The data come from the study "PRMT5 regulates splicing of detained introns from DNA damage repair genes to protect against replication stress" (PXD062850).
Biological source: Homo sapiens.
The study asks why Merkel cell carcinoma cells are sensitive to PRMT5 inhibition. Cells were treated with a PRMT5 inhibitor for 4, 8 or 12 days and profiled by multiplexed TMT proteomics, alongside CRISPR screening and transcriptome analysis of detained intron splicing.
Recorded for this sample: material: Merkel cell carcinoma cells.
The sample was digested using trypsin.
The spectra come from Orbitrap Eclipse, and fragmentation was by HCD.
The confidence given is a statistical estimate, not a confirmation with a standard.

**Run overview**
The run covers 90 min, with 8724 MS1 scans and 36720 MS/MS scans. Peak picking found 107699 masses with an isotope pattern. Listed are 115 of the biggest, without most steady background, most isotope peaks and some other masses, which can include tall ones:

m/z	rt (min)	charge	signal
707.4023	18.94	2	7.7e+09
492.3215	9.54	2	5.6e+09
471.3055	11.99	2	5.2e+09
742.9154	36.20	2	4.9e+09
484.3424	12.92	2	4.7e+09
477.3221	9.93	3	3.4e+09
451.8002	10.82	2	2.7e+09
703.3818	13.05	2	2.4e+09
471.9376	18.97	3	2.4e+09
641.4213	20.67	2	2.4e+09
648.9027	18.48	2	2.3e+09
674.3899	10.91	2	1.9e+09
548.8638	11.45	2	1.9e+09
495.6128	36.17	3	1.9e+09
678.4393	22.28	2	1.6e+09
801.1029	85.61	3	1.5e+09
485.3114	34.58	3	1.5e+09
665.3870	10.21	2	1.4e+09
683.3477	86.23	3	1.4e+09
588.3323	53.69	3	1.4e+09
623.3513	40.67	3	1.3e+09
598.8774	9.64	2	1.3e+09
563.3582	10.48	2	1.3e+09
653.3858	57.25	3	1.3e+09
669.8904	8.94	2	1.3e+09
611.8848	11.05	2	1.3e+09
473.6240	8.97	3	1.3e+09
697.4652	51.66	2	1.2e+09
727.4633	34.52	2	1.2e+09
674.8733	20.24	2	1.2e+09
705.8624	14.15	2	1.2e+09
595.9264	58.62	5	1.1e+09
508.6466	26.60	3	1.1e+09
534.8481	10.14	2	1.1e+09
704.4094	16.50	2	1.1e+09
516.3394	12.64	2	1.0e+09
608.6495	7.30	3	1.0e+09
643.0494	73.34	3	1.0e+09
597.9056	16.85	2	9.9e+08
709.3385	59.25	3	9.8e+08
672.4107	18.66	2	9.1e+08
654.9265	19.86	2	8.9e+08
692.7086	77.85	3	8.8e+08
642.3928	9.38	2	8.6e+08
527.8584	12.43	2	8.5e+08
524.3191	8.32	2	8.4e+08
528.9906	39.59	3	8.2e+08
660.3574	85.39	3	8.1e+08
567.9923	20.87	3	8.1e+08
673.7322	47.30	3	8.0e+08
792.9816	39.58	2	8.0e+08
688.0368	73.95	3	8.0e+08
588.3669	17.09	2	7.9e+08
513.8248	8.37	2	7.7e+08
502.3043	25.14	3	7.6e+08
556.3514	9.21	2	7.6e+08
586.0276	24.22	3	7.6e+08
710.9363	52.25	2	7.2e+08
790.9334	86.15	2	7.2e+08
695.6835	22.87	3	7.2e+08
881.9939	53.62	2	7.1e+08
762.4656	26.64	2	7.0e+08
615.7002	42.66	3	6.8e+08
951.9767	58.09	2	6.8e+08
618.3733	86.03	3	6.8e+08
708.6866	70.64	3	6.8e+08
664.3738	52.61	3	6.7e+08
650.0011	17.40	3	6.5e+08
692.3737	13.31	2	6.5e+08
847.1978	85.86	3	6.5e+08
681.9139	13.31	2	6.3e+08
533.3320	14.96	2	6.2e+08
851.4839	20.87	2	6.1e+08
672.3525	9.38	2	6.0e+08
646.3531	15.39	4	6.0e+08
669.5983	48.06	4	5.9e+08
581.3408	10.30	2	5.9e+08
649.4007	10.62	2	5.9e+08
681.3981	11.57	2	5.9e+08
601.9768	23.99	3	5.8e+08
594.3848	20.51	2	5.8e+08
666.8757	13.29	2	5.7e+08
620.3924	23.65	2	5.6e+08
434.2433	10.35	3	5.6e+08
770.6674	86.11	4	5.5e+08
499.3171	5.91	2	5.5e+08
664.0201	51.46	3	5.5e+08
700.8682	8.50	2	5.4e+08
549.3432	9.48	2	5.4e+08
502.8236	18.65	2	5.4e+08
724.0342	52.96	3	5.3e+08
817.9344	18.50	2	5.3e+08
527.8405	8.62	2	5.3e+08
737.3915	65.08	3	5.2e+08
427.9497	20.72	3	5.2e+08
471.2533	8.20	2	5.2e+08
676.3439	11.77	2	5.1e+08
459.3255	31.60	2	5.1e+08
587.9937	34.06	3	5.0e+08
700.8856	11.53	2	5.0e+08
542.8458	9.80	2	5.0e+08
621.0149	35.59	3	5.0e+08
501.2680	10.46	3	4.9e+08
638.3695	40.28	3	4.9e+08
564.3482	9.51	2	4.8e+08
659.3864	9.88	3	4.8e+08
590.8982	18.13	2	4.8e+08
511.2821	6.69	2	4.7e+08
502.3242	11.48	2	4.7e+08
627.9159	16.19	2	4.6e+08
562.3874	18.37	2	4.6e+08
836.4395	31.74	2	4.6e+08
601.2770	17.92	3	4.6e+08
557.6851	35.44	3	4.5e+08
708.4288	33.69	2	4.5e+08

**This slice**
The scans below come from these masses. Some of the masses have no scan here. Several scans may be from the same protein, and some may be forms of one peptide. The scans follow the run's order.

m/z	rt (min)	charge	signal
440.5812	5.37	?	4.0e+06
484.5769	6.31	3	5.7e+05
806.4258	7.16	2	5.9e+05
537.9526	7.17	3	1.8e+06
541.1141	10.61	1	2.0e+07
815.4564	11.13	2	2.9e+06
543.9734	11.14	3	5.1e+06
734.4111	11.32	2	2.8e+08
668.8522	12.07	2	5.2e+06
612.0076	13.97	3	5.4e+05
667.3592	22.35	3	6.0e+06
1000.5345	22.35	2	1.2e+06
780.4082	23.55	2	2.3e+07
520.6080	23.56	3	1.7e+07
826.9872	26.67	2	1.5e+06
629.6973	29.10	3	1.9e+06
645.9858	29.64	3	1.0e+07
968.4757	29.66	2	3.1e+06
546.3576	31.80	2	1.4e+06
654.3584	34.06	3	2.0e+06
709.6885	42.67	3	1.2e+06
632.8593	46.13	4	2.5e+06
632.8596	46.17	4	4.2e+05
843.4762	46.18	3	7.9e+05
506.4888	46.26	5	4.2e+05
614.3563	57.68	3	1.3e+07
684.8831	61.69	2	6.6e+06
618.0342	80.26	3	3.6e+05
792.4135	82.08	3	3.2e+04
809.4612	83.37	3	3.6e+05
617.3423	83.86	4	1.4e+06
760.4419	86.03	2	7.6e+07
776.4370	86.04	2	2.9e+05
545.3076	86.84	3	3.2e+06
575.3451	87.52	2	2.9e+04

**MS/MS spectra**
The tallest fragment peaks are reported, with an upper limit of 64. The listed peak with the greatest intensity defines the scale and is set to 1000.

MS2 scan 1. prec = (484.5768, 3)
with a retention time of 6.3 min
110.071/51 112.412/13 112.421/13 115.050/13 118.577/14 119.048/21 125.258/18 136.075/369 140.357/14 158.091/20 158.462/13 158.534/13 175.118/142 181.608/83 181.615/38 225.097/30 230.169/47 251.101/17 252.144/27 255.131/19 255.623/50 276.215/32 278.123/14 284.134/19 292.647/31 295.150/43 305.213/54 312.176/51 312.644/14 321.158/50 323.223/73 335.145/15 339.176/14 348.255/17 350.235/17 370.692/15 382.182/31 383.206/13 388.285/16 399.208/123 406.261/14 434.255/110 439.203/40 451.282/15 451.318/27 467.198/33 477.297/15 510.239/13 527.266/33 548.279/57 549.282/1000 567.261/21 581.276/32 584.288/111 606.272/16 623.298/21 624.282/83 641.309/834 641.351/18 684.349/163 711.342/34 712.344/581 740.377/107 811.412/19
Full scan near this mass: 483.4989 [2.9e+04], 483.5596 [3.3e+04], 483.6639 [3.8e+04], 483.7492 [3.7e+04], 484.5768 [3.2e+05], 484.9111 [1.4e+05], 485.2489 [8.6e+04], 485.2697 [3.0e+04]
Candidates, best first:
1. (tmtpro)-EDYVGGQSHR (99%)
Peak assignments: [(549.282, "b2"), (641.309, "y6"), (712.344, "b3"), (136.075, "immonium Y"), (684.349, "a3"), (175.118, "y1"), (399.208, "y3"), (584.288, "y5"), (434.255, "b1"), (740.377, "y7"), (624.282, "y6-NH3"), (305.213, "intact tag"), (312.176, "y2"), (110.071, "immonium H"), (255.623, "y4-NH3++"), (321.158, "y6++"), (295.150, "y2-NH3"), (527.266, "y4"), (382.182, "y3-NH3"), (292.647, "y5++"), (225.097, "int(SH)"), (623.298, "y6-H2O"), (567.261, "y5-NH3"), (158.091, "y1-NH3"), (255.131, "y4-H2O++"), (284.134, "y5-NH3++"), (811.412, "b4"), (370.692, "y7++"), (312.644, "y6-NH3++"), (406.261, "a1"), (510.239, "y4-NH3"), (115.050, "int(GG)")]

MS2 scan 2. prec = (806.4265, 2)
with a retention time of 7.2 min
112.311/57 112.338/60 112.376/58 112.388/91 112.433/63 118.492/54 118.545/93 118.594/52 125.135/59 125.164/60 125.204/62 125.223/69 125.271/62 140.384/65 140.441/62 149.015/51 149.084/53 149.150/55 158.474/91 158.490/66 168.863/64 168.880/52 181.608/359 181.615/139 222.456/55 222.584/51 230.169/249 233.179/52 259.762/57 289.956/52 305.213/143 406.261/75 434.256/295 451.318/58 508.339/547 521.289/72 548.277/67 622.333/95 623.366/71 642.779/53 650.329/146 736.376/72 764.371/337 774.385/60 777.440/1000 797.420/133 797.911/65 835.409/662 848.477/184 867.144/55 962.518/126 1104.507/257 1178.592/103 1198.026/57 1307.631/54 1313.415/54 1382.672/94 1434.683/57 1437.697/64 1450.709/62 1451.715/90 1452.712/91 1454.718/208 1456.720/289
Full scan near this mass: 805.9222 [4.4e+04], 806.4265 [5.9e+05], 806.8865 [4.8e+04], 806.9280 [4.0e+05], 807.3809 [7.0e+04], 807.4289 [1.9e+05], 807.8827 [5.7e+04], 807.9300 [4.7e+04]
Candidates, best first:
1. (tmtpro)-ESENAPGDGK(tmtpro) (99%)
Peak assignments: [(777.440, "y5"), (835.409, "b5"), (508.339, "y2"), (764.371, "b4"), (434.256, "b1"), (1104.507, "b8"), (848.477, "y6"), (650.329, "b3"), (305.213, "intact tag"), (797.420, "prec-H2O++"), (962.518, "y7"), (1178.592, "y9"), (622.333, "a3"), (406.261, "a1"), (521.289, "b2"), (736.376, "a4"), (623.366, "y3"), (797.911, "prec-NH3++"), (451.318, "y1")]

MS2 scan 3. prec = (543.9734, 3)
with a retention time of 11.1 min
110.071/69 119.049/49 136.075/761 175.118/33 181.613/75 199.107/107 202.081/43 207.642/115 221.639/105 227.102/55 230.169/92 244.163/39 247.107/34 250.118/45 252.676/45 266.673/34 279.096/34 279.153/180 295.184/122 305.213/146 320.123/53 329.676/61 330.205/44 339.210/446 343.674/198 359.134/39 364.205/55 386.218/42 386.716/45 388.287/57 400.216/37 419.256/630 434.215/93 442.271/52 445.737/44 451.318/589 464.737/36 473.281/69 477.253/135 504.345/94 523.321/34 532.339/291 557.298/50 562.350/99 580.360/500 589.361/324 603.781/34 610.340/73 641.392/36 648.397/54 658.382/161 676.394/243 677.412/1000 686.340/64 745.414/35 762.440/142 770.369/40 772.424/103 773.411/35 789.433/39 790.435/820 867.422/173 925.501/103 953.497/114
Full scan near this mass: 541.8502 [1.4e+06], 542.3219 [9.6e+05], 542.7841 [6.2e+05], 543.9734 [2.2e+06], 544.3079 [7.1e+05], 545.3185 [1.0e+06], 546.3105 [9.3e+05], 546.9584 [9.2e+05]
Candidates, best first:
1. (tmtpro)-NIGSNYPEK(tmtpro) (99%)
Peak assignments: [(677.412, "y3"), (790.435, "b5"), (136.075, "immonium Y"), (419.256, "b1"), (451.318, "y1"), (580.360, "y2"), (339.210, "y3++"), (589.361, "b3"), (532.339, "b2"), (676.394, "b4"), (658.382, "b4-H2O"), (305.213, "intact tag"), (762.440, "a5"), (953.497, "b6"), (199.107, "int(PE-CO)"), (772.424, "b5-H2O"), (925.501, "a6"), (562.350, "y2-H2O"), (504.345, "a2"), (227.102, "int(PE)"), (648.397, "a4"), (330.205, "y3-H2O++"), (202.081, "int(SN)"), (773.411, "b5-NH3")]

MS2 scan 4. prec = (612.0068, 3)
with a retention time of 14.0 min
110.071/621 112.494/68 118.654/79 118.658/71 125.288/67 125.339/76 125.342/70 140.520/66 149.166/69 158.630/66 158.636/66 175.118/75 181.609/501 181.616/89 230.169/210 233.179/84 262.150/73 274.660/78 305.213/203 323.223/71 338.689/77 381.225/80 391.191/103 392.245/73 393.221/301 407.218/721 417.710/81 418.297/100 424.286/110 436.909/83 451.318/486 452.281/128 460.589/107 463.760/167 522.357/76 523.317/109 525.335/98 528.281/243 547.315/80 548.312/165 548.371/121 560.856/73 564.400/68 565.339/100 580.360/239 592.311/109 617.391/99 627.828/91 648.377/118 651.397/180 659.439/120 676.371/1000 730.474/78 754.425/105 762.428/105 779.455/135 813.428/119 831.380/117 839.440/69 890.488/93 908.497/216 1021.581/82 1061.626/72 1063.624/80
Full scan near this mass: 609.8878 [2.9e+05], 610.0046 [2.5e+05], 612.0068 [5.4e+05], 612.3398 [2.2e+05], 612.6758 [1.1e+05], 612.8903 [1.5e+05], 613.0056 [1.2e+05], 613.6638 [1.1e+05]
Candidates, best first:
1. (tmtpro)-GWQHLEQAEK(tmtpro) (99%)
Peak assignments: [(676.371, "b3"), (407.218, "b4++"), (110.071, "immonium H"), (451.318, "y1"), (528.281, "b6++"), (580.360, "y2"), (908.497, "y5"), (305.213, "intact tag"), (651.397, "y3"), (463.760, "b5++"), (548.312, "b2"), (779.455, "y4"), (813.428, "b4"), (648.377, "a3"), (592.311, "b7++"), (762.428, "y4-NH3"), (890.488, "y5-H2O"), (627.828, "b8++"), (1021.581, "y6"), (381.225, "y4-H2O++")]

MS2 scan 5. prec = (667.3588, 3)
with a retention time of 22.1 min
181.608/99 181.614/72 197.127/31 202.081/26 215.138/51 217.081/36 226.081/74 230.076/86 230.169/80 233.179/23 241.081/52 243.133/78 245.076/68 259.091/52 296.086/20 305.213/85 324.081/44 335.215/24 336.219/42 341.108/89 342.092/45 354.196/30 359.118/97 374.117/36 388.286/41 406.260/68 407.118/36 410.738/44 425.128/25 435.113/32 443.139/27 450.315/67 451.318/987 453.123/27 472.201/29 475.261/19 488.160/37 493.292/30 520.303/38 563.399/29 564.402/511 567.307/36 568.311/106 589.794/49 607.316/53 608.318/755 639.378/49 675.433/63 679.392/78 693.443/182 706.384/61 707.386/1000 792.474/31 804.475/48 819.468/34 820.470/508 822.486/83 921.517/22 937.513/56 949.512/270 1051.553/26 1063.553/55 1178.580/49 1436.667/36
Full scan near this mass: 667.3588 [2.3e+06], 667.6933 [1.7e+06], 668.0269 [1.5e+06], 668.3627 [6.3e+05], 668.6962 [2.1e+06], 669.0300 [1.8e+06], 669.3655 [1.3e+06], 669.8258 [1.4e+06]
Candidates, best first:
1. (tmtpro)-TSDVLENDEEIK(tmtpro) (99%)
Peak assignments: [(707.386, "b4"), (451.318, "y1"), (608.318, "b3"), (564.402, "y2"), (820.470, "b5"), (949.512, "b6"), (693.443, "y3"), (359.118, "int(END)"), (341.108, "int(END-H2O)"), (230.076, "int(ND)"), (305.213, "intact tag"), (822.486, "y4"), (679.392, "a4"), (243.133, "int(LE)"), (245.076, "int(DE)"), (406.260, "b1"), (675.433, "y3-H2O"), (937.513, "y5"), (1063.553, "b7"), (241.081, "int(EE-H2O)"), (259.091, "int(EE)"), (215.138, "int(LE-CO)"), (1178.580, "b8"), (804.475, "y4-H2O"), (488.160, "int(ENDE)"), (374.117, "int(DEE)"), (217.081, "int(DE-CO)"), (1436.667, "b10"), (792.474, "a5"), (493.292, "b2"), (472.201, "int(LEND)"), (202.081, "int(ND-CO)"), (1051.553, "y6"), (921.517, "a6")]

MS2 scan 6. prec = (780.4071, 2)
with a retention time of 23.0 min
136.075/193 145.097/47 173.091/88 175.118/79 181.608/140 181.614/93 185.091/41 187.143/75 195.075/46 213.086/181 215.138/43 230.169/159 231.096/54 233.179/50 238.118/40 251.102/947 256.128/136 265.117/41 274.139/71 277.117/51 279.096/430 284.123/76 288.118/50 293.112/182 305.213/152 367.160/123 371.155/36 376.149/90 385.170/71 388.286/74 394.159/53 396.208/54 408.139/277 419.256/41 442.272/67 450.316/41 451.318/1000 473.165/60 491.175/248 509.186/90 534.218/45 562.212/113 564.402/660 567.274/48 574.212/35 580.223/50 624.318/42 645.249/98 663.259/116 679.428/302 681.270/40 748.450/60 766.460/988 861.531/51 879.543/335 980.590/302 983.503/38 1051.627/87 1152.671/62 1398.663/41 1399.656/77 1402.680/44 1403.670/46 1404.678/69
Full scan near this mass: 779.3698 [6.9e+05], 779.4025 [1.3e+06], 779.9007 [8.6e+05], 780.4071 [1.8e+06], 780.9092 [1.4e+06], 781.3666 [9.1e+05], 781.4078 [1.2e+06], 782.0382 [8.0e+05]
Candidates, best first:
1. DYETATLSDIK(tmtpro) (99%)
Peak assignments: [(451.318, "y1"), (766.460, "y4"), (251.102, "a2"), (564.402, "y2"), (279.096, "b2"), (879.543, "y5"), (679.428, "y3"), (980.590, "y6"), (408.139, "b3"), (491.175, "b4-H2O"), (136.075, "immonium Y"), (293.112, "int(YE)"), (213.086, "int(ET-H2O)"), (305.213, "intact tag"), (256.128, "int(TAT-H2O)"), (663.259, "b6-H2O"), (562.212, "b5-H2O"), (376.149, "int(YET-H2O)"), (509.186, "b4"), (173.091, "int(TA)"), (1051.627, "y7"), (187.143, "int(TL-CO)"), (274.139, "int(TAT)"), (1152.671, "y8"), (748.450, "y4-H2O"), (231.096, "int(ET)"), (394.159, "int(YET)"), (861.531, "y5-H2O"), (580.223, "b5"), (145.097, "int(TA-CO)"), (215.138, "int(TL)"), (265.117, "int(YE-CO)"), (681.270, "b6")]

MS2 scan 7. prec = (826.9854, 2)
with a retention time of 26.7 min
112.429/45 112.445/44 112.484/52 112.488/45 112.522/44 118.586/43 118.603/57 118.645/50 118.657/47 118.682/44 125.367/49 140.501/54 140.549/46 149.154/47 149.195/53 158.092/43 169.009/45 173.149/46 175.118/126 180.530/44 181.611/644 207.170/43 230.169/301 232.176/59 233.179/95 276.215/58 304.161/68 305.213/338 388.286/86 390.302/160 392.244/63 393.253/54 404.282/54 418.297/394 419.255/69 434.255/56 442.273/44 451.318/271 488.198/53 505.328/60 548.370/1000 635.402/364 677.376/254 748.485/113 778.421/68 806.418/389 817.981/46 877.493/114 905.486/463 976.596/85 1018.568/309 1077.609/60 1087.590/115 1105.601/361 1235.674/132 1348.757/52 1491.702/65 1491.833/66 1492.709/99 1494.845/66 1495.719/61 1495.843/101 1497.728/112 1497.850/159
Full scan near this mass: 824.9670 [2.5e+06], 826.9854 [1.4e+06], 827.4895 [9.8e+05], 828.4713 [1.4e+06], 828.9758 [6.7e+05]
Candidates, best first:
1. (tmtpro)-LSGDEVLSPK(tmtpro) (99%)
Peak assignments: [(548.370, "y2"), (905.486, "b6"), (418.297, "b1"), (806.418, "b5"), (635.402, "y3"), (1105.601, "b8"), (305.213, "intact tag"), (1018.568, "b7"), (451.318, "y1"), (677.376, "b4"), (390.302, "a1"), (1235.674, "y9"), (1087.590, "b8-H2O"), (877.493, "a6"), (748.485, "y4"), (976.596, "y6"), (778.421, "a5"), (505.328, "b2"), (1077.609, "a8"), (817.981, "prec-H2O++")]

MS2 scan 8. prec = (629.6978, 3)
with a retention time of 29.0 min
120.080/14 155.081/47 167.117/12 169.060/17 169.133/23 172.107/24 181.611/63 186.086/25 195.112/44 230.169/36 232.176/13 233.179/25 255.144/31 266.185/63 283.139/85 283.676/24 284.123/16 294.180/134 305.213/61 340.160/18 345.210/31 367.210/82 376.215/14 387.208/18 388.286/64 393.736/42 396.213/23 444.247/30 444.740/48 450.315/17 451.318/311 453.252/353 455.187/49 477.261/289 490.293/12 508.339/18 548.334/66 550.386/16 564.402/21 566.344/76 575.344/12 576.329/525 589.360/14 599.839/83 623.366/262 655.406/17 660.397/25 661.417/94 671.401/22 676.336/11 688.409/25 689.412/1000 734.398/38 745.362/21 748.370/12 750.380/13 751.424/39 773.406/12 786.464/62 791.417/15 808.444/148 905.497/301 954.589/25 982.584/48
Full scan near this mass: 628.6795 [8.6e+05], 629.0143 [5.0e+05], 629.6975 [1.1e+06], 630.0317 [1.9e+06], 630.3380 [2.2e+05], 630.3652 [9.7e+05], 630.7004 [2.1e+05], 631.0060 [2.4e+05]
Candidates, best first:
1. (tmtpro)-GDVLPPVPGQGDK(tmtpro) (99%)
Peak assignments: [(689.412, "b4"), (576.329, "b3"), (453.252, "y6++"), (451.318, "y1"), (905.497, "y6"), (477.261, "b2"), (623.366, "y3"), (808.444, "y5"), (294.180, "int(PPV)"), (661.417, "a4"), (283.139, "int(PGQ)"), (599.839, "y9++"), (367.210, "y4-H2O++"), (566.344, "y2"), (548.334, "a3"), (786.464, "b5"), (305.213, "intact tag"), (455.187, "int(PGQGD)"), (444.740, "y6-NH3++"), (982.584, "b7"), (155.081, "int(PG)"), (195.112, "int(PP)"), (751.424, "y4"), (734.398, "y4-NH3"), (444.247, "y6-H2O++"), (954.589, "a7"), (186.086, "int(GQ)"), (283.676, "y2++"), (396.213, "y5-NH3++"), (671.401, "b4-H2O"), (340.160, "int(PGQG)"), (791.417, "y5-NH3"), (376.215, "y4++"), (167.117, "int(PP-CO)")]

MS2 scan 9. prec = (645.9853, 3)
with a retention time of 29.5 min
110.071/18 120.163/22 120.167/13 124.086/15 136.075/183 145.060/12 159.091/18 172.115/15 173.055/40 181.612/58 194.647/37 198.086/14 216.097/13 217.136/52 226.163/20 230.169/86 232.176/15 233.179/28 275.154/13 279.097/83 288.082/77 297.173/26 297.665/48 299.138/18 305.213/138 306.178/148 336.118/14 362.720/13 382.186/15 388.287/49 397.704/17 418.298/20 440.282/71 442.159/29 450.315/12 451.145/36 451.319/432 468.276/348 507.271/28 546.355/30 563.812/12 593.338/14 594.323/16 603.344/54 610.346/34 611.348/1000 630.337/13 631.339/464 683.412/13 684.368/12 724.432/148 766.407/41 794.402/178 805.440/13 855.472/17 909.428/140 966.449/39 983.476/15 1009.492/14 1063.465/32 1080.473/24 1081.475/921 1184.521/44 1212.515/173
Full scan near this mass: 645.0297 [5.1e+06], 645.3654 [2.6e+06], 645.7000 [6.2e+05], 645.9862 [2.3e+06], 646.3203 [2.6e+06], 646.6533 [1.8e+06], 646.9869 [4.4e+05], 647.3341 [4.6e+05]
Candidates, best first:
1. (tmtpro)-YYYDGDMIC(cam)K(tmtpro) (99%)
Peak assignments: [(611.348, "y2"), (1081.475, "b6"), (631.339, "b2"), (451.319, "y1"), (468.276, "b1"), (136.075, "immonium Y"), (794.402, "b3"), (1212.515, "b7"), (306.178, "y2++"), (724.432, "y3"), (909.428, "b4"), (305.213, "intact tag"), (279.097, "int(YD)"), (288.082, "int(DGD)"), (440.282, "a1"), (603.344, "a2"), (297.665, "y2-NH3++"), (1184.521, "a7"), (766.407, "a3"), (173.055, "int(DG)"), (966.449, "b5"), (451.145, "int(YDGD)"), (1063.465, "b6-H2O"), (442.159, "int(YYD)"), (226.163, "y1++"), (855.472, "y4"), (594.323, "y2-NH3"), (336.118, "int(YDG)"), (593.338, "y2-H2O"), (362.720, "y3++"), (145.060, "int(DG-CO)")]

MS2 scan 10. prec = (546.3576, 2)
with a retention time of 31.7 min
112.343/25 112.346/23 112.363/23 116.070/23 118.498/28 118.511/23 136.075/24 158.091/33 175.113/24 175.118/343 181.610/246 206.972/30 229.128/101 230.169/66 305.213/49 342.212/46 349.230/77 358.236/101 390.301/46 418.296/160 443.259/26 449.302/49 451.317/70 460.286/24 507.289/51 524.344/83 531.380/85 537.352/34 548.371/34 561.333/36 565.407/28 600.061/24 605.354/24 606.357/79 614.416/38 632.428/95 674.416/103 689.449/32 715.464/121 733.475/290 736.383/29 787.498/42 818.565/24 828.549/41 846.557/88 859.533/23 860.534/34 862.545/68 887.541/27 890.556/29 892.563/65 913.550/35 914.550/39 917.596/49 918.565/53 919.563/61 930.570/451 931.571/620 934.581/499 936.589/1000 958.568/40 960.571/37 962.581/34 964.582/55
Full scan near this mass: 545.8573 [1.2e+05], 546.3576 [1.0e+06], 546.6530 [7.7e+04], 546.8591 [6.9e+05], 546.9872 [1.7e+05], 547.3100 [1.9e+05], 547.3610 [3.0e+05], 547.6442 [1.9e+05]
Candidates, best first:
1. (tmtpro)-LLTTIAR (98%)
Peak assignments: [(175.118, "y1"), (733.475, "b4"), (418.296, "b1"), (715.464, "b4-H2O"), (674.416, "y6"), (229.128, "y2-NH3"), (632.428, "b3"), (846.557, "b5"), (531.380, "b2"), (305.213, "intact tag"), (917.596, "b6"), (390.301, "a1"), (342.212, "y3-NH3"), (828.549, "b5-H2O"), (614.416, "b3-H2O"), (561.333, "y5"), (537.352, "prec-H2O++"), (158.091, "y1-NH3"), (443.259, "y4-NH3"), (818.565, "a5"), (460.286, "y4")]

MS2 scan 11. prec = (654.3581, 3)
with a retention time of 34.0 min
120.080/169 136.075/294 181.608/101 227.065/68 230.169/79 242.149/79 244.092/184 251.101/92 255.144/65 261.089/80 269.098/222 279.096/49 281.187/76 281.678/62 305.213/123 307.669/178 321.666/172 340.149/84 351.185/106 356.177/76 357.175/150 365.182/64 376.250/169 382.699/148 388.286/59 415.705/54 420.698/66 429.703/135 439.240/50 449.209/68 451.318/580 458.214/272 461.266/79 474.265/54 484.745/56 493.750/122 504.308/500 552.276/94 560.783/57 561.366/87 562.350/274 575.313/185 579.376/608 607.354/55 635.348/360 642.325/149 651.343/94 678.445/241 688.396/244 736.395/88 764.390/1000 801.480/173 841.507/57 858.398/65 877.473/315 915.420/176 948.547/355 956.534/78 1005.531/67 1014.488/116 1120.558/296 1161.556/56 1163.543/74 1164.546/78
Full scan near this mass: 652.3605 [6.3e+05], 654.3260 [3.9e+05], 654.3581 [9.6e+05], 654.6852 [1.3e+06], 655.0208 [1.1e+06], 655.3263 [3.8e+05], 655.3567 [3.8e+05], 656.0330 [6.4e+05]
Candidates, best first:
1. (tmtpro)-AQMELQDYVQK(tmtpro) (99%)
Peak assignments: [(764.390, "b4"), (579.376, "y2"), (451.318, "y1"), (504.308, "b2"), (635.348, "b3"), (877.473, "b5"), (1120.558, "b7"), (136.075, "immonium Y"), (562.350, "y2-NH3"), (678.445, "y3"), (244.092, "int(QD)"), (376.250, "b1"), (357.175, "int(LQD)"), (305.213, "intact tag"), (251.101, "int(DY-CO)"), (736.395, "a4"), (561.366, "y2-H2O"), (261.089, "int(ME)"), (242.149, "int(LQ)"), (956.534, "y5"), (1005.531, "b6"), (281.678, "y2-NH3++"), (841.507, "y4"), (607.354, "a3"), (279.096, "int(DY)")]

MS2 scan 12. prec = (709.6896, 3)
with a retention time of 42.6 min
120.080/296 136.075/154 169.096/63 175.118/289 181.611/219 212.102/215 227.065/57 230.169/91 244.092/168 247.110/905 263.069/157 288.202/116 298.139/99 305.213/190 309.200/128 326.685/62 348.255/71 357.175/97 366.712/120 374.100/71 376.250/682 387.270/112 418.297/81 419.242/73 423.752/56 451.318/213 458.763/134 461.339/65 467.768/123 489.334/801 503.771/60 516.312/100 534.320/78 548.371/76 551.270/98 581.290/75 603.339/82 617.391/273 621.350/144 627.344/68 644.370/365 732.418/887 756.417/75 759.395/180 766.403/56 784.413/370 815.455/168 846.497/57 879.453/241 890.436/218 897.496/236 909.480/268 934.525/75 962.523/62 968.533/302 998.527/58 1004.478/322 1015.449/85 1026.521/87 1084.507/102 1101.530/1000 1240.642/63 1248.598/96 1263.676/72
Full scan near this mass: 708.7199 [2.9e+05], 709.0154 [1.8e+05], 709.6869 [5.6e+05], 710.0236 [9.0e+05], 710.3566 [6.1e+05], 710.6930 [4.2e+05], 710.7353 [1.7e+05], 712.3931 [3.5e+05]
Candidates, best first:
1. (tmtpro)-AIQDM(ox)FPNMDQEVIR (99%)
Peak assignments: [(1101.530, "y9"), (732.418, "b4"), (489.334, "b2"), (376.250, "b1"), (644.370, "y5"), (1004.478, "y8"), (120.080, "immonium F"), (175.118, "y1"), (617.391, "b3"), (879.453, "b5"), (890.436, "y7"), (212.102, "int(PN)"), (305.213, "intact tag"), (759.395, "y6"), (815.455, "b5-CH4SO"), (244.092, "int(QD)"), (263.069, "int(DM(ox))"), (288.202, "y2"), (387.270, "y3"), (1084.507, "y9-NH3"), (516.312, "y4"), (551.270, "y9++"), (357.175, "int(IQD)"), (1248.598, "y10"), (1026.521, "b6"), (348.255, "a1"), (627.344, "y5-NH3"), (461.339, "a2"), (962.523, "b6-CH4SO"), (998.527, "a6")]

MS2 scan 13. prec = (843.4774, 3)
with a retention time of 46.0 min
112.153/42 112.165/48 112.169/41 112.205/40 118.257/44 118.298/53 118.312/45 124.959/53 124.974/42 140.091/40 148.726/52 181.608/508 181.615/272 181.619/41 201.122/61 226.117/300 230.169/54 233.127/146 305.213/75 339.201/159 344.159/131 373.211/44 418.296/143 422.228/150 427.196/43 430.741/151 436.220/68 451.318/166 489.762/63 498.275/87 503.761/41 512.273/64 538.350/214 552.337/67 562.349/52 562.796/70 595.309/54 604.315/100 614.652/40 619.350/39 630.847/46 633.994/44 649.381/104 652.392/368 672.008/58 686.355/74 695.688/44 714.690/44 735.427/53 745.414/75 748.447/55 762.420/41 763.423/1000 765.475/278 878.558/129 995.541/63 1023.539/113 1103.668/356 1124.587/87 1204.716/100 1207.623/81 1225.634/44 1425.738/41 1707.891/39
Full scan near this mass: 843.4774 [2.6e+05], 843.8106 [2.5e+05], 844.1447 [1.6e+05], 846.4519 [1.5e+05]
Candidates, best first:
1. (tmtpro)-LSGSNPYTTVTPQIINSK(tmtpro) (99%)
Peak assignments: [(763.423, "b5"), (652.392, "y3"), (1103.668, "y7"), (226.117, "int(PQ)"), (765.475, "y4"), (538.350, "y2"), (451.318, "y1"), (339.201, "int(PQI)"), (418.296, "b1"), (878.558, "y5"), (1023.539, "b7"), (649.381, "b4"), (1204.716, "y8"), (1124.587, "b8"), (1207.623, "b9-H2O"), (745.414, "b5-H2O"), (305.213, "intact tag"), (552.337, "y7++"), (995.541, "a7"), (201.122, "int(TV)"), (748.447, "y4-NH3"), (735.427, "a5"), (562.349, "b3"), (1225.634, "b9"), (1425.738, "b11")]

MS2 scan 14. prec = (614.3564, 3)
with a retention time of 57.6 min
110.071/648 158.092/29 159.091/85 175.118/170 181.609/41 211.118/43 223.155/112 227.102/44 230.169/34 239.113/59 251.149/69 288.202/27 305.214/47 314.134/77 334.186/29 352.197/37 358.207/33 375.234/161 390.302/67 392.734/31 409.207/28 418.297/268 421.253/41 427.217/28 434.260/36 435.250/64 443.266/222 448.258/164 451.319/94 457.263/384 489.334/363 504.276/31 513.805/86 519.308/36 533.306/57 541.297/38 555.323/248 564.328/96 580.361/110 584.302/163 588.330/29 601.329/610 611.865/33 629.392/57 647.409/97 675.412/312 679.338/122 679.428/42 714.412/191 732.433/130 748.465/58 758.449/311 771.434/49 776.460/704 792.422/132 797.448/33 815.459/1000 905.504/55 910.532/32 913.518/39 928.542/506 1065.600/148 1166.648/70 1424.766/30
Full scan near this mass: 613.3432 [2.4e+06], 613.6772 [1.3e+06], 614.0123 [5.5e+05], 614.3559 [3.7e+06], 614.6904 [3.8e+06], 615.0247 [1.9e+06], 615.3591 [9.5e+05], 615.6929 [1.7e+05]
Candidates, best first:
1. (tmtpro)-IAWTHITIPESLR (99%)
Peak assignments: [(815.459, "y7"), (776.460, "b4"), (110.071, "immonium H"), (601.329, "y5"), (928.542, "y8"), (457.263, "b5++"), (489.334, "b2"), (675.412, "b3"), (758.449, "b4-H2O"), (418.297, "b1"), (555.323, "b7-H2O++"), (714.412, "y6"), (175.118, "y1"), (448.258, "b5-H2O++"), (584.302, "y5-NH3"), (375.234, "y3"), (1065.600, "y9"), (223.155, "int(HI-CO)"), (564.328, "b7++"), (513.805, "b6++"), (159.091, "immonium W"), (314.134, "int(PES)"), (1166.648, "y10"), (251.149, "int(HI)"), (390.302, "a1"), (239.113, "int(TH)"), (748.465, "a4"), (533.306, "y9++"), (305.214, "intact tag"), (227.102, "int(PE)"), (211.118, "int(TH-CO)"), (913.518, "b5"), (352.197, "int(THI)"), (358.207, "y3-NH3"), (797.448, "y7-H2O"), (611.865, "b8-H2O++"), (910.532, "y8-H2O"), (504.276, "y4"), (334.186, "int(THI-H2O)"), (158.092, "y1-NH3"), (427.217, "int(IPES)"), (288.202, "y2")]

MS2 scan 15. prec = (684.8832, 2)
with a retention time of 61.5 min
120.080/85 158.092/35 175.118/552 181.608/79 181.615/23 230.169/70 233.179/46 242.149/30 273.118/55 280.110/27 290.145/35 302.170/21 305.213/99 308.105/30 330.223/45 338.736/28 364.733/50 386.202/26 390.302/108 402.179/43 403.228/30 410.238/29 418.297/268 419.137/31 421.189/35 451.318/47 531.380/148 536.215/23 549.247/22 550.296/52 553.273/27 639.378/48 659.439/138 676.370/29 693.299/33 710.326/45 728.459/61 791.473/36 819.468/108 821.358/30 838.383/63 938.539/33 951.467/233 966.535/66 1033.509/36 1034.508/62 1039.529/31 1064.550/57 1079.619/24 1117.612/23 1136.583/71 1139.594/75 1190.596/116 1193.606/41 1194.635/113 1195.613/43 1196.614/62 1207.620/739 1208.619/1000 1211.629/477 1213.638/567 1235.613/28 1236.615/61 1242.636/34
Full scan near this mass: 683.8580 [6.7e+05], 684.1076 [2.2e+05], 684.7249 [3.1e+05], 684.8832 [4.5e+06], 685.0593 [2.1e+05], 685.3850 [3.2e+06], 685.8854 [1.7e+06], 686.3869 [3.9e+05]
Candidates, best first:
1. (tmtpro)-ILQC(cam)FLDR (99%)
Peak assignments: [(175.118, "y1"), (418.297, "b1"), (951.467, "y7"), (531.380, "b2"), (659.439, "b3"), (1194.635, "b7"), (390.302, "a1"), (819.468, "b4"), (305.213, "intact tag"), (120.080, "immonium F"), (966.535, "b5"), (838.383, "y6"), (273.118, "y2-NH3"), (550.296, "y4"), (710.326, "y5"), (402.179, "int(LQC(cam))"), (791.473, "a4"), (158.092, "y1-NH3"), (290.145, "y2"), (421.189, "int(C(cam)FL)"), (693.299, "y5-NH3"), (938.539, "a5"), (403.228, "y3"), (821.358, "y6-NH3"), (676.370, "prec-NH3++"), (386.202, "y3-NH3"), (1079.619, "b6"), (536.215, "int(C(cam)FLD)"), (549.247, "int(LQC(cam)F)")]

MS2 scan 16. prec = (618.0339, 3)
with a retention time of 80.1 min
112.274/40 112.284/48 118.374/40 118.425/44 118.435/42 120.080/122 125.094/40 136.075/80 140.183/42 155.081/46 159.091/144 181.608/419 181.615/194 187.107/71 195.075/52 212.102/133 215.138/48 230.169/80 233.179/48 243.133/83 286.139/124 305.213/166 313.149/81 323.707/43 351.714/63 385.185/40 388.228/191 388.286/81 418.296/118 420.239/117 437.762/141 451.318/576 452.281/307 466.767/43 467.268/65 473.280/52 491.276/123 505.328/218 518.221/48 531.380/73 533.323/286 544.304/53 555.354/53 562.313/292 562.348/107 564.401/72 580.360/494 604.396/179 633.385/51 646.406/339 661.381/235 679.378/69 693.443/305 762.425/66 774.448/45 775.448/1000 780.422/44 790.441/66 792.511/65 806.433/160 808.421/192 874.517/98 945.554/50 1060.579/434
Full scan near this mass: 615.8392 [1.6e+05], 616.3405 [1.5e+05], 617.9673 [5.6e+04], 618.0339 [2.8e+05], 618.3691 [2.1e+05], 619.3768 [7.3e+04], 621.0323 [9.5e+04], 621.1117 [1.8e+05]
Candidates, best first:
1. (tmtpro)-DLLEVADVLEK(tmtpro) (99%)
Peak assignments: [(775.448, "b4"), (451.318, "y1"), (580.360, "y2"), (1060.579, "b7"), (646.406, "b3"), (693.443, "y3"), (533.323, "b2"), (505.328, "a2"), (305.213, "intact tag"), (286.139, "int(VAD)"), (420.239, "b1"), (562.348, "y2-H2O"), (874.517, "b5"), (243.133, "int(LE)"), (792.511, "y4"), (945.554, "b6"), (215.138, "int(LE-CO)")]

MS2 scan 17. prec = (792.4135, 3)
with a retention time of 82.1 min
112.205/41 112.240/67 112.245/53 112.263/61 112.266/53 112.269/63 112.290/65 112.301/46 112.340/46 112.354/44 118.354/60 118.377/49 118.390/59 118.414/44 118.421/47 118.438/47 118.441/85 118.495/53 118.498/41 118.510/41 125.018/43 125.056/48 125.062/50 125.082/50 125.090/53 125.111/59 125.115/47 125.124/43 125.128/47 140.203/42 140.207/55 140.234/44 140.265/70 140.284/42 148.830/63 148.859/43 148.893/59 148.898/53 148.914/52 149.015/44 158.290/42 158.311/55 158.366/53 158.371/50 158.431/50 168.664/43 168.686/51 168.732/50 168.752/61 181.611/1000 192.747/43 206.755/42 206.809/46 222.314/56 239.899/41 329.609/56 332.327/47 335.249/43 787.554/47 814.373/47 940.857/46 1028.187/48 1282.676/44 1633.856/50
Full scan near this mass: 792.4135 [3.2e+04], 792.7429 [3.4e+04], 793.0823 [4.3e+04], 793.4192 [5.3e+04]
Candidates, best first: no reliable match

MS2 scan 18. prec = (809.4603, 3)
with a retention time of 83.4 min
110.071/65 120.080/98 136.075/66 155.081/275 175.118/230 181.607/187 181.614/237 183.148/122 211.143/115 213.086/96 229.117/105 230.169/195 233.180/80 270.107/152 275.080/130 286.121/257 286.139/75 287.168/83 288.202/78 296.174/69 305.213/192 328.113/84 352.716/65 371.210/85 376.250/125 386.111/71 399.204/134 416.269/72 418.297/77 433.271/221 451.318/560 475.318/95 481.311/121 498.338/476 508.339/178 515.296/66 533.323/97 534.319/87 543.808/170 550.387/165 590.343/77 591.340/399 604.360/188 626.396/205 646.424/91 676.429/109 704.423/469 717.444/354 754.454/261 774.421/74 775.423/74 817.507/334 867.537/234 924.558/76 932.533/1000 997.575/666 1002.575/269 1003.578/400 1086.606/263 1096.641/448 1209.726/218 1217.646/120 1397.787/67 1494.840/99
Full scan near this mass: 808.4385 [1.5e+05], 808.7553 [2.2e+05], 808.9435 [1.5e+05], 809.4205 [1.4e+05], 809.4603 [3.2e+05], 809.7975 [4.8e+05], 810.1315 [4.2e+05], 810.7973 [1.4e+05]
Candidates, best first:
1. (tmtpro)-QTGLLDPGM(ox)LVNIQQPLIR (99%)
Peak assignments: [(932.533, "b6"), (498.338, "y4"), (704.423, "b4"), (591.340, "b3"), (817.507, "b5"), (155.081, "int(PG)"), (1086.606, "b8"), (754.454, "y6"), (867.537, "y7"), (175.118, "y1"), (433.271, "b1"), (626.396, "y5"), (305.213, "intact tag"), (270.107, "int(DPG)"), (183.148, "int(PL-CO)"), (481.311, "y4-NH3"), (211.143, "int(PL)"), (676.429, "a4"), (229.117, "int(LD)"), (1494.840, "y13"), (213.086, "int(DP)"), (534.319, "b2"), (288.202, "y2"), (1397.787, "y12")]

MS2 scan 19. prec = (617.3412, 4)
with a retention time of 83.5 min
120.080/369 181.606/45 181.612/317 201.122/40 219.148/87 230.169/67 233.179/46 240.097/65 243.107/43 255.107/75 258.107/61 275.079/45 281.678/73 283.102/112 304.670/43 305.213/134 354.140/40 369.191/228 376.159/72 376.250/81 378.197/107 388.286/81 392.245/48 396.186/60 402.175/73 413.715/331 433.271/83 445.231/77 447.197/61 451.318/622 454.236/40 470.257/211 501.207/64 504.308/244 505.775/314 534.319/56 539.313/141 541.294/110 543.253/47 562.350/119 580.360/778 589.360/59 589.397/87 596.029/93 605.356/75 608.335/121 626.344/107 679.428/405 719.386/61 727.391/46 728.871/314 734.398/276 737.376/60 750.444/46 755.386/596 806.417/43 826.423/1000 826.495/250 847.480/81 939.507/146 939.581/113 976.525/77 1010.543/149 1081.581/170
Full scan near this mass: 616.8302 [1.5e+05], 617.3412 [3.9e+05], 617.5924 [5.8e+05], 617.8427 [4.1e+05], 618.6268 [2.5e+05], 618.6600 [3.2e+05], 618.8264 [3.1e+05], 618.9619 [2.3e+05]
Candidates, best first:
1. (tmtpro)-AYSEALAAFGNGALFVEK(tmtpro) (99%)
Peak assignments: [(826.423, "b5"), (580.360, "y2"), (451.318, "y1"), (755.386, "b4"), (679.428, "y3"), (120.080, "immonium F"), (826.495, "y4"), (1081.581, "b8"), (1010.543, "b7"), (939.507, "b6"), (539.313, "b2"), (305.213, "intact tag"), (608.335, "b3-H2O"), (562.350, "y2-H2O"), (939.581, "y5"), (626.344, "b3"), (847.480, "y14-H2O++"), (376.250, "b1"), (281.678, "y2-H2O++"), (376.159, "int(FGNG)"), (737.376, "b4-H2O"), (534.319, "y7++"), (727.391, "a4"), (243.107, "int(NGA)")]

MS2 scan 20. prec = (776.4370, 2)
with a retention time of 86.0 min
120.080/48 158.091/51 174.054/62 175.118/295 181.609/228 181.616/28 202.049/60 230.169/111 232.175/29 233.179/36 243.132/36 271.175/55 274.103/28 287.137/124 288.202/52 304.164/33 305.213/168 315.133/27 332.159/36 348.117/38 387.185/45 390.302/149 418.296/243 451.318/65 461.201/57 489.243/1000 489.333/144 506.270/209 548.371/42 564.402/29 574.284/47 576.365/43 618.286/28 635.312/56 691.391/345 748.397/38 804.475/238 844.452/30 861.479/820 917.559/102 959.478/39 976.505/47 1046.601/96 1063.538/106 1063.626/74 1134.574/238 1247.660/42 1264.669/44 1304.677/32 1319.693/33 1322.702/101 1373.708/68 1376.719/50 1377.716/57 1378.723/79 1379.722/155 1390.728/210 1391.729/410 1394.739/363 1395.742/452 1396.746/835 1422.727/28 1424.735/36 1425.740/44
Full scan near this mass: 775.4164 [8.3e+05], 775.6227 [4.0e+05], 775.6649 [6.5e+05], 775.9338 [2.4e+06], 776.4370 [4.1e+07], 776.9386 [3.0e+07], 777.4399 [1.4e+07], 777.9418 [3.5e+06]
Candidates, best first:
1. (tmtpro)-LASDLLEW(diox)IR (90%)
Peak assignments: [(489.243, "y3-NH3"), (861.479, "y6"), (691.391, "b4"), (175.118, "y1"), (418.296, "b1"), (1134.574, "y9"), (804.475, "b5"), (506.270, "y3"), (305.213, "intact tag"), (390.302, "a1"), (489.333, "b2"), (1063.538, "y8"), (917.559, "b6"), (1046.601, "b7"), (461.201, "int(LEW(diox))"), (635.312, "y4"), (271.175, "y2-NH3"), (288.202, "y2"), (158.091, "y1-NH3"), (574.284, "int(LLEW(diox))"), (976.505, "y7"), (387.185, "int(ASDL)"), (1264.669, "b8"), (576.365, "b3"), (548.371, "a3"), (959.478, "y7-NH3"), (748.397, "y5"), (348.117, "int(EW(diox))"), (243.132, "int(LE)"), (332.159, "int(W(diox)I)"), (304.164, "int(W(diox)I-CO)"), (844.452, "y6-NH3"), (274.103, "int(ASD)"), (618.286, "y4-NH3")]

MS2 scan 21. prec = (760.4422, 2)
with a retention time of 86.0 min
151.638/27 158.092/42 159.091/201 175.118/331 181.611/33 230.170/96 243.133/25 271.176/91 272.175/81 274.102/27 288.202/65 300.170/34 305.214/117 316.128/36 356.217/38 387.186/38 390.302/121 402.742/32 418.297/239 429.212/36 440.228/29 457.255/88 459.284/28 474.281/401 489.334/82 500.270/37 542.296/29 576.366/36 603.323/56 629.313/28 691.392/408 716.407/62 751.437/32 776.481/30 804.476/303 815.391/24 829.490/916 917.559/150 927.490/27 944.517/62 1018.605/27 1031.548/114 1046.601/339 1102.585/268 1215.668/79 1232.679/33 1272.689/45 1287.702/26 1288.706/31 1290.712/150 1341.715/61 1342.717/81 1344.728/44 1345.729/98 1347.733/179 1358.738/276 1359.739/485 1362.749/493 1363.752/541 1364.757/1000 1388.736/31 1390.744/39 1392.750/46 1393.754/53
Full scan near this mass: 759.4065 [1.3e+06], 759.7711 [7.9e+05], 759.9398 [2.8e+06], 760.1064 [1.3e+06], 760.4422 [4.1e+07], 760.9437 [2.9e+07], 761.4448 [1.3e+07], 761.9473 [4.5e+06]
Relative to scan 20, the neutral mass is about 31.99 Da lighter. Recurring here: that scan's b2, b3, b4, b5, b6, b7, y1 and y2. Shifted by that mass: that scan's b8 to 1232.679, y3 to 474.281, y4 to 603.323, y5 to 716.407, y6 to 829.490.
Candidates, best first:
1. (tmtpro)-LASDLLEWIR (99%)
Peak assignments: [(829.490, "y6"), (691.392, "b4"), (474.281, "y3"), (1046.601, "b7"), (175.118, "y1"), (804.476, "b5"), (1102.585, "y9"), (418.297, "b1"), (159.091, "immonium W"), (917.559, "b6"), (390.302, "a1"), (305.214, "intact tag"), (1031.548, "y8"), (271.176, "y2-NH3"), (457.255, "y3-NH3"), (489.334, "b2"), (272.175, "int(WI-CO)"), (288.202, "y2"), (716.407, "y5"), (944.517, "y7"), (603.323, "y4"), (158.092, "y1-NH3"), (356.217, "int(LLE)"), (387.186, "int(ASDL)"), (429.212, "int(LEW)"), (316.128, "int(EW)"), (576.366, "b3"), (300.170, "int(WI)"), (1232.679, "b8"), (751.437, "prec-H2O++"), (776.481, "a5"), (542.296, "int(LLEW)"), (1018.605, "a7"), (927.490, "y7-NH3"), (274.102, "int(ASD)"), (243.133, "int(LE)")]

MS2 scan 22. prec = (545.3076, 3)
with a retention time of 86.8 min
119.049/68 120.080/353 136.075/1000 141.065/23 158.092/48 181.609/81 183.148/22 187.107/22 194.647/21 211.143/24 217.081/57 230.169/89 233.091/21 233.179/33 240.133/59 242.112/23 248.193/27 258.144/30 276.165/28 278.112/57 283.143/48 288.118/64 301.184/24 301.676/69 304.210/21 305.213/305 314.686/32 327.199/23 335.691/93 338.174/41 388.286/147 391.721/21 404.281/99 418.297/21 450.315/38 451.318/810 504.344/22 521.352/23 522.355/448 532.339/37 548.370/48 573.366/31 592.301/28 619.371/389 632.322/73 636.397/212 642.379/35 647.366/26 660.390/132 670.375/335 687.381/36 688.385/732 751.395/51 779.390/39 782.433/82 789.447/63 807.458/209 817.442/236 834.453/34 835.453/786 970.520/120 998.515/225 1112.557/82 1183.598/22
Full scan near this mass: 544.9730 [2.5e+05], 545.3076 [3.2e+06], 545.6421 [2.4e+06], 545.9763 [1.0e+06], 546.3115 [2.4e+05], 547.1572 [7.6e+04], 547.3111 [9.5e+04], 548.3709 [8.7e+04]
Candidates, best first:
1. (tmtpro)-LFAMDTEAK(tmtpro) (85%)
Peak assignments: [(451.318, "y1"), (522.355, "y2"), (120.080, "immonium F"), (305.213, "intact tag"), (998.515, "y6"), (636.397, "b3"), (1112.557, "b7"), (1183.598, "b8"), (504.344, "y2-H2O"), (418.297, "b1")]

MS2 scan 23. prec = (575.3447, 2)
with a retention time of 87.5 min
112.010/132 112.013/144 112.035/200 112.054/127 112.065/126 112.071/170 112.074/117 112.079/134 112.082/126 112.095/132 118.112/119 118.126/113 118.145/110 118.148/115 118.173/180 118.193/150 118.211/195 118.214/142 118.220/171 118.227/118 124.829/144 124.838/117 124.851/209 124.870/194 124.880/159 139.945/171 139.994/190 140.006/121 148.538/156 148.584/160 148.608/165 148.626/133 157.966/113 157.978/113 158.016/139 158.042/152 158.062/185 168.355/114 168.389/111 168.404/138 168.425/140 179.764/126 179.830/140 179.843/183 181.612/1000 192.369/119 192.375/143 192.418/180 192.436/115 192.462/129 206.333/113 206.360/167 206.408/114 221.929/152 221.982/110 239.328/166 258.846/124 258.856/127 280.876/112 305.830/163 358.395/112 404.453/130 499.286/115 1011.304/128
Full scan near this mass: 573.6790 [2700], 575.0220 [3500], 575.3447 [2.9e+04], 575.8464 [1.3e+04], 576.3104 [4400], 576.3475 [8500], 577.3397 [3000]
Candidates, best first: not identified

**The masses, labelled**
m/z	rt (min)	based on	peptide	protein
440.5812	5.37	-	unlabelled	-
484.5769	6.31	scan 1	(tmtpro)-EDYVGGQSHR	RBBP6
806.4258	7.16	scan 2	(tmtpro)-ESENAPGDGK(tmtpro)	RBBP6
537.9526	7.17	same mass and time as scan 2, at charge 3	(tmtpro)-ESENAPGDGK(tmtpro)	RBBP6
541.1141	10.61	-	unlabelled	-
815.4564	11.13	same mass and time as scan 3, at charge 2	(tmtpro)-NIGSNYPEK(tmtpro)	RBBP6
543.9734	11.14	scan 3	(tmtpro)-NIGSNYPEK(tmtpro)	RBBP6
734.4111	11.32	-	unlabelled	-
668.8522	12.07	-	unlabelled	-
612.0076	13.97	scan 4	(tmtpro)-GWQHLEQAEK(tmtpro)	ACTN4
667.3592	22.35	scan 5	(tmtpro)-TSDVLENDEEIK(tmtpro)	MYT1
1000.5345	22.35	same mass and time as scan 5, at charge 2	(tmtpro)-TSDVLENDEEIK(tmtpro)	MYT1
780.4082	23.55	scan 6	DYETATLSDIK(tmtpro)	ACTN4
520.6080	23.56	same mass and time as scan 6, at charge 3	DYETATLSDIK(tmtpro)	ACTN4
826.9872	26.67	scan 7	(tmtpro)-LSGDEVLSPK(tmtpro)	MYT1
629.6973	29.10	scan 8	(tmtpro)-GDVLPPVPGQGDK(tmtpro)	ROBO2
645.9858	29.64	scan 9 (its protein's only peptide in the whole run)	(tmtpro)-YYYDGDMIC(cam)K(tmtpro)	GABPA (rests on one peptide)
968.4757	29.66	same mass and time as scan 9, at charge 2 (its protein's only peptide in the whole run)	(tmtpro)-YYYDGDMIC(cam)K(tmtpro)	GABPA (rests on one peptide)
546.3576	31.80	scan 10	(tmtpro)-LLTTIAR	ACTN4 (or a close relative)
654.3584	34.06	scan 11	(tmtpro)-AQMELQDYVQK(tmtpro)	NR2C2
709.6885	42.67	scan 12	(tmtpro)-AIQDM(ox)FPNMDQEVIR	TOLLIP
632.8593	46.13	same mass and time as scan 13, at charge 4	(tmtpro)-LSGSNPYTTVTPQIINSK(tmtpro)	ACTN4
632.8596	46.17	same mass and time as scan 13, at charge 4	(tmtpro)-LSGSNPYTTVTPQIINSK(tmtpro)	ACTN4
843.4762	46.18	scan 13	(tmtpro)-LSGSNPYTTVTPQIINSK(tmtpro)	ACTN4
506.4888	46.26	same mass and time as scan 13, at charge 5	(tmtpro)-LSGSNPYTTVTPQIINSK(tmtpro)	ACTN4
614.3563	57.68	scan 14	(tmtpro)-IAWTHITIPESLR	TOLLIP
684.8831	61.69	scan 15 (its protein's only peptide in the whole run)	(tmtpro)-ILQC(cam)FLDR	ATG4A (rests on one peptide)
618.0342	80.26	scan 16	(tmtpro)-DLLEVADVLEK(tmtpro)	GRPEL1
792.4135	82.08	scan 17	unlabelled	-
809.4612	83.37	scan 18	(tmtpro)-QTGLLDPGM(ox)LVNIQQPLIR	NR2C2
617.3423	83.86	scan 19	(tmtpro)-AYSEALAAFGNGALFVEK(tmtpro)	PC
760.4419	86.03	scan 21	(tmtpro)-LASDLLEWIR	ACTN4 (or a close relative)
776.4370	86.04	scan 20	(tmtpro)-LASDLLEW(diox)IR	ACTN4 (or a close relative)
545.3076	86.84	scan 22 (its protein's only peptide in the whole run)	(tmtpro)-LFAMDTEAK(tmtpro)	EPAS1 (rests on one peptide)
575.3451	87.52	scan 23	unlabelled	-

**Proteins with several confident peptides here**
- Scans 1, 2 and 3: 3 peptides of E3 ubiquitin-protein ligase RBBP6 (RBBP6, Q7Z6E9). These scans cover residues 881-890, 893-901 and 920-929 of its 1792 residues.
- Scans 4, 6, 10, 13, 20 and 21: 5 peptides of Alpha-actinin-4 (ACTN4, O43707). These scans cover residues 301-310, 386-395, 440-450, 605-622 and 739-745 of its 911 residues. 2 of the peptides could also come from a close relative.
- Scans 5 and 7: 2 peptides of Myelin transcription factor 1 (MYT1, Q01538). These scans cover residues 982-991 and 994-1005 of its 1121 residues.
- Scans 11 and 18: 2 peptides of Nuclear receptor subfamily 2 group C member 2 (NR2C2, P49116). These scans cover residues 236-254 and 521-531 of its 596 residues.
- Scans 12 and 14: 2 peptides of Toll-interacting protein (TOLLIP, Q9H0E2). These scans cover residues 131-143 and 236-250 of its 274 residues.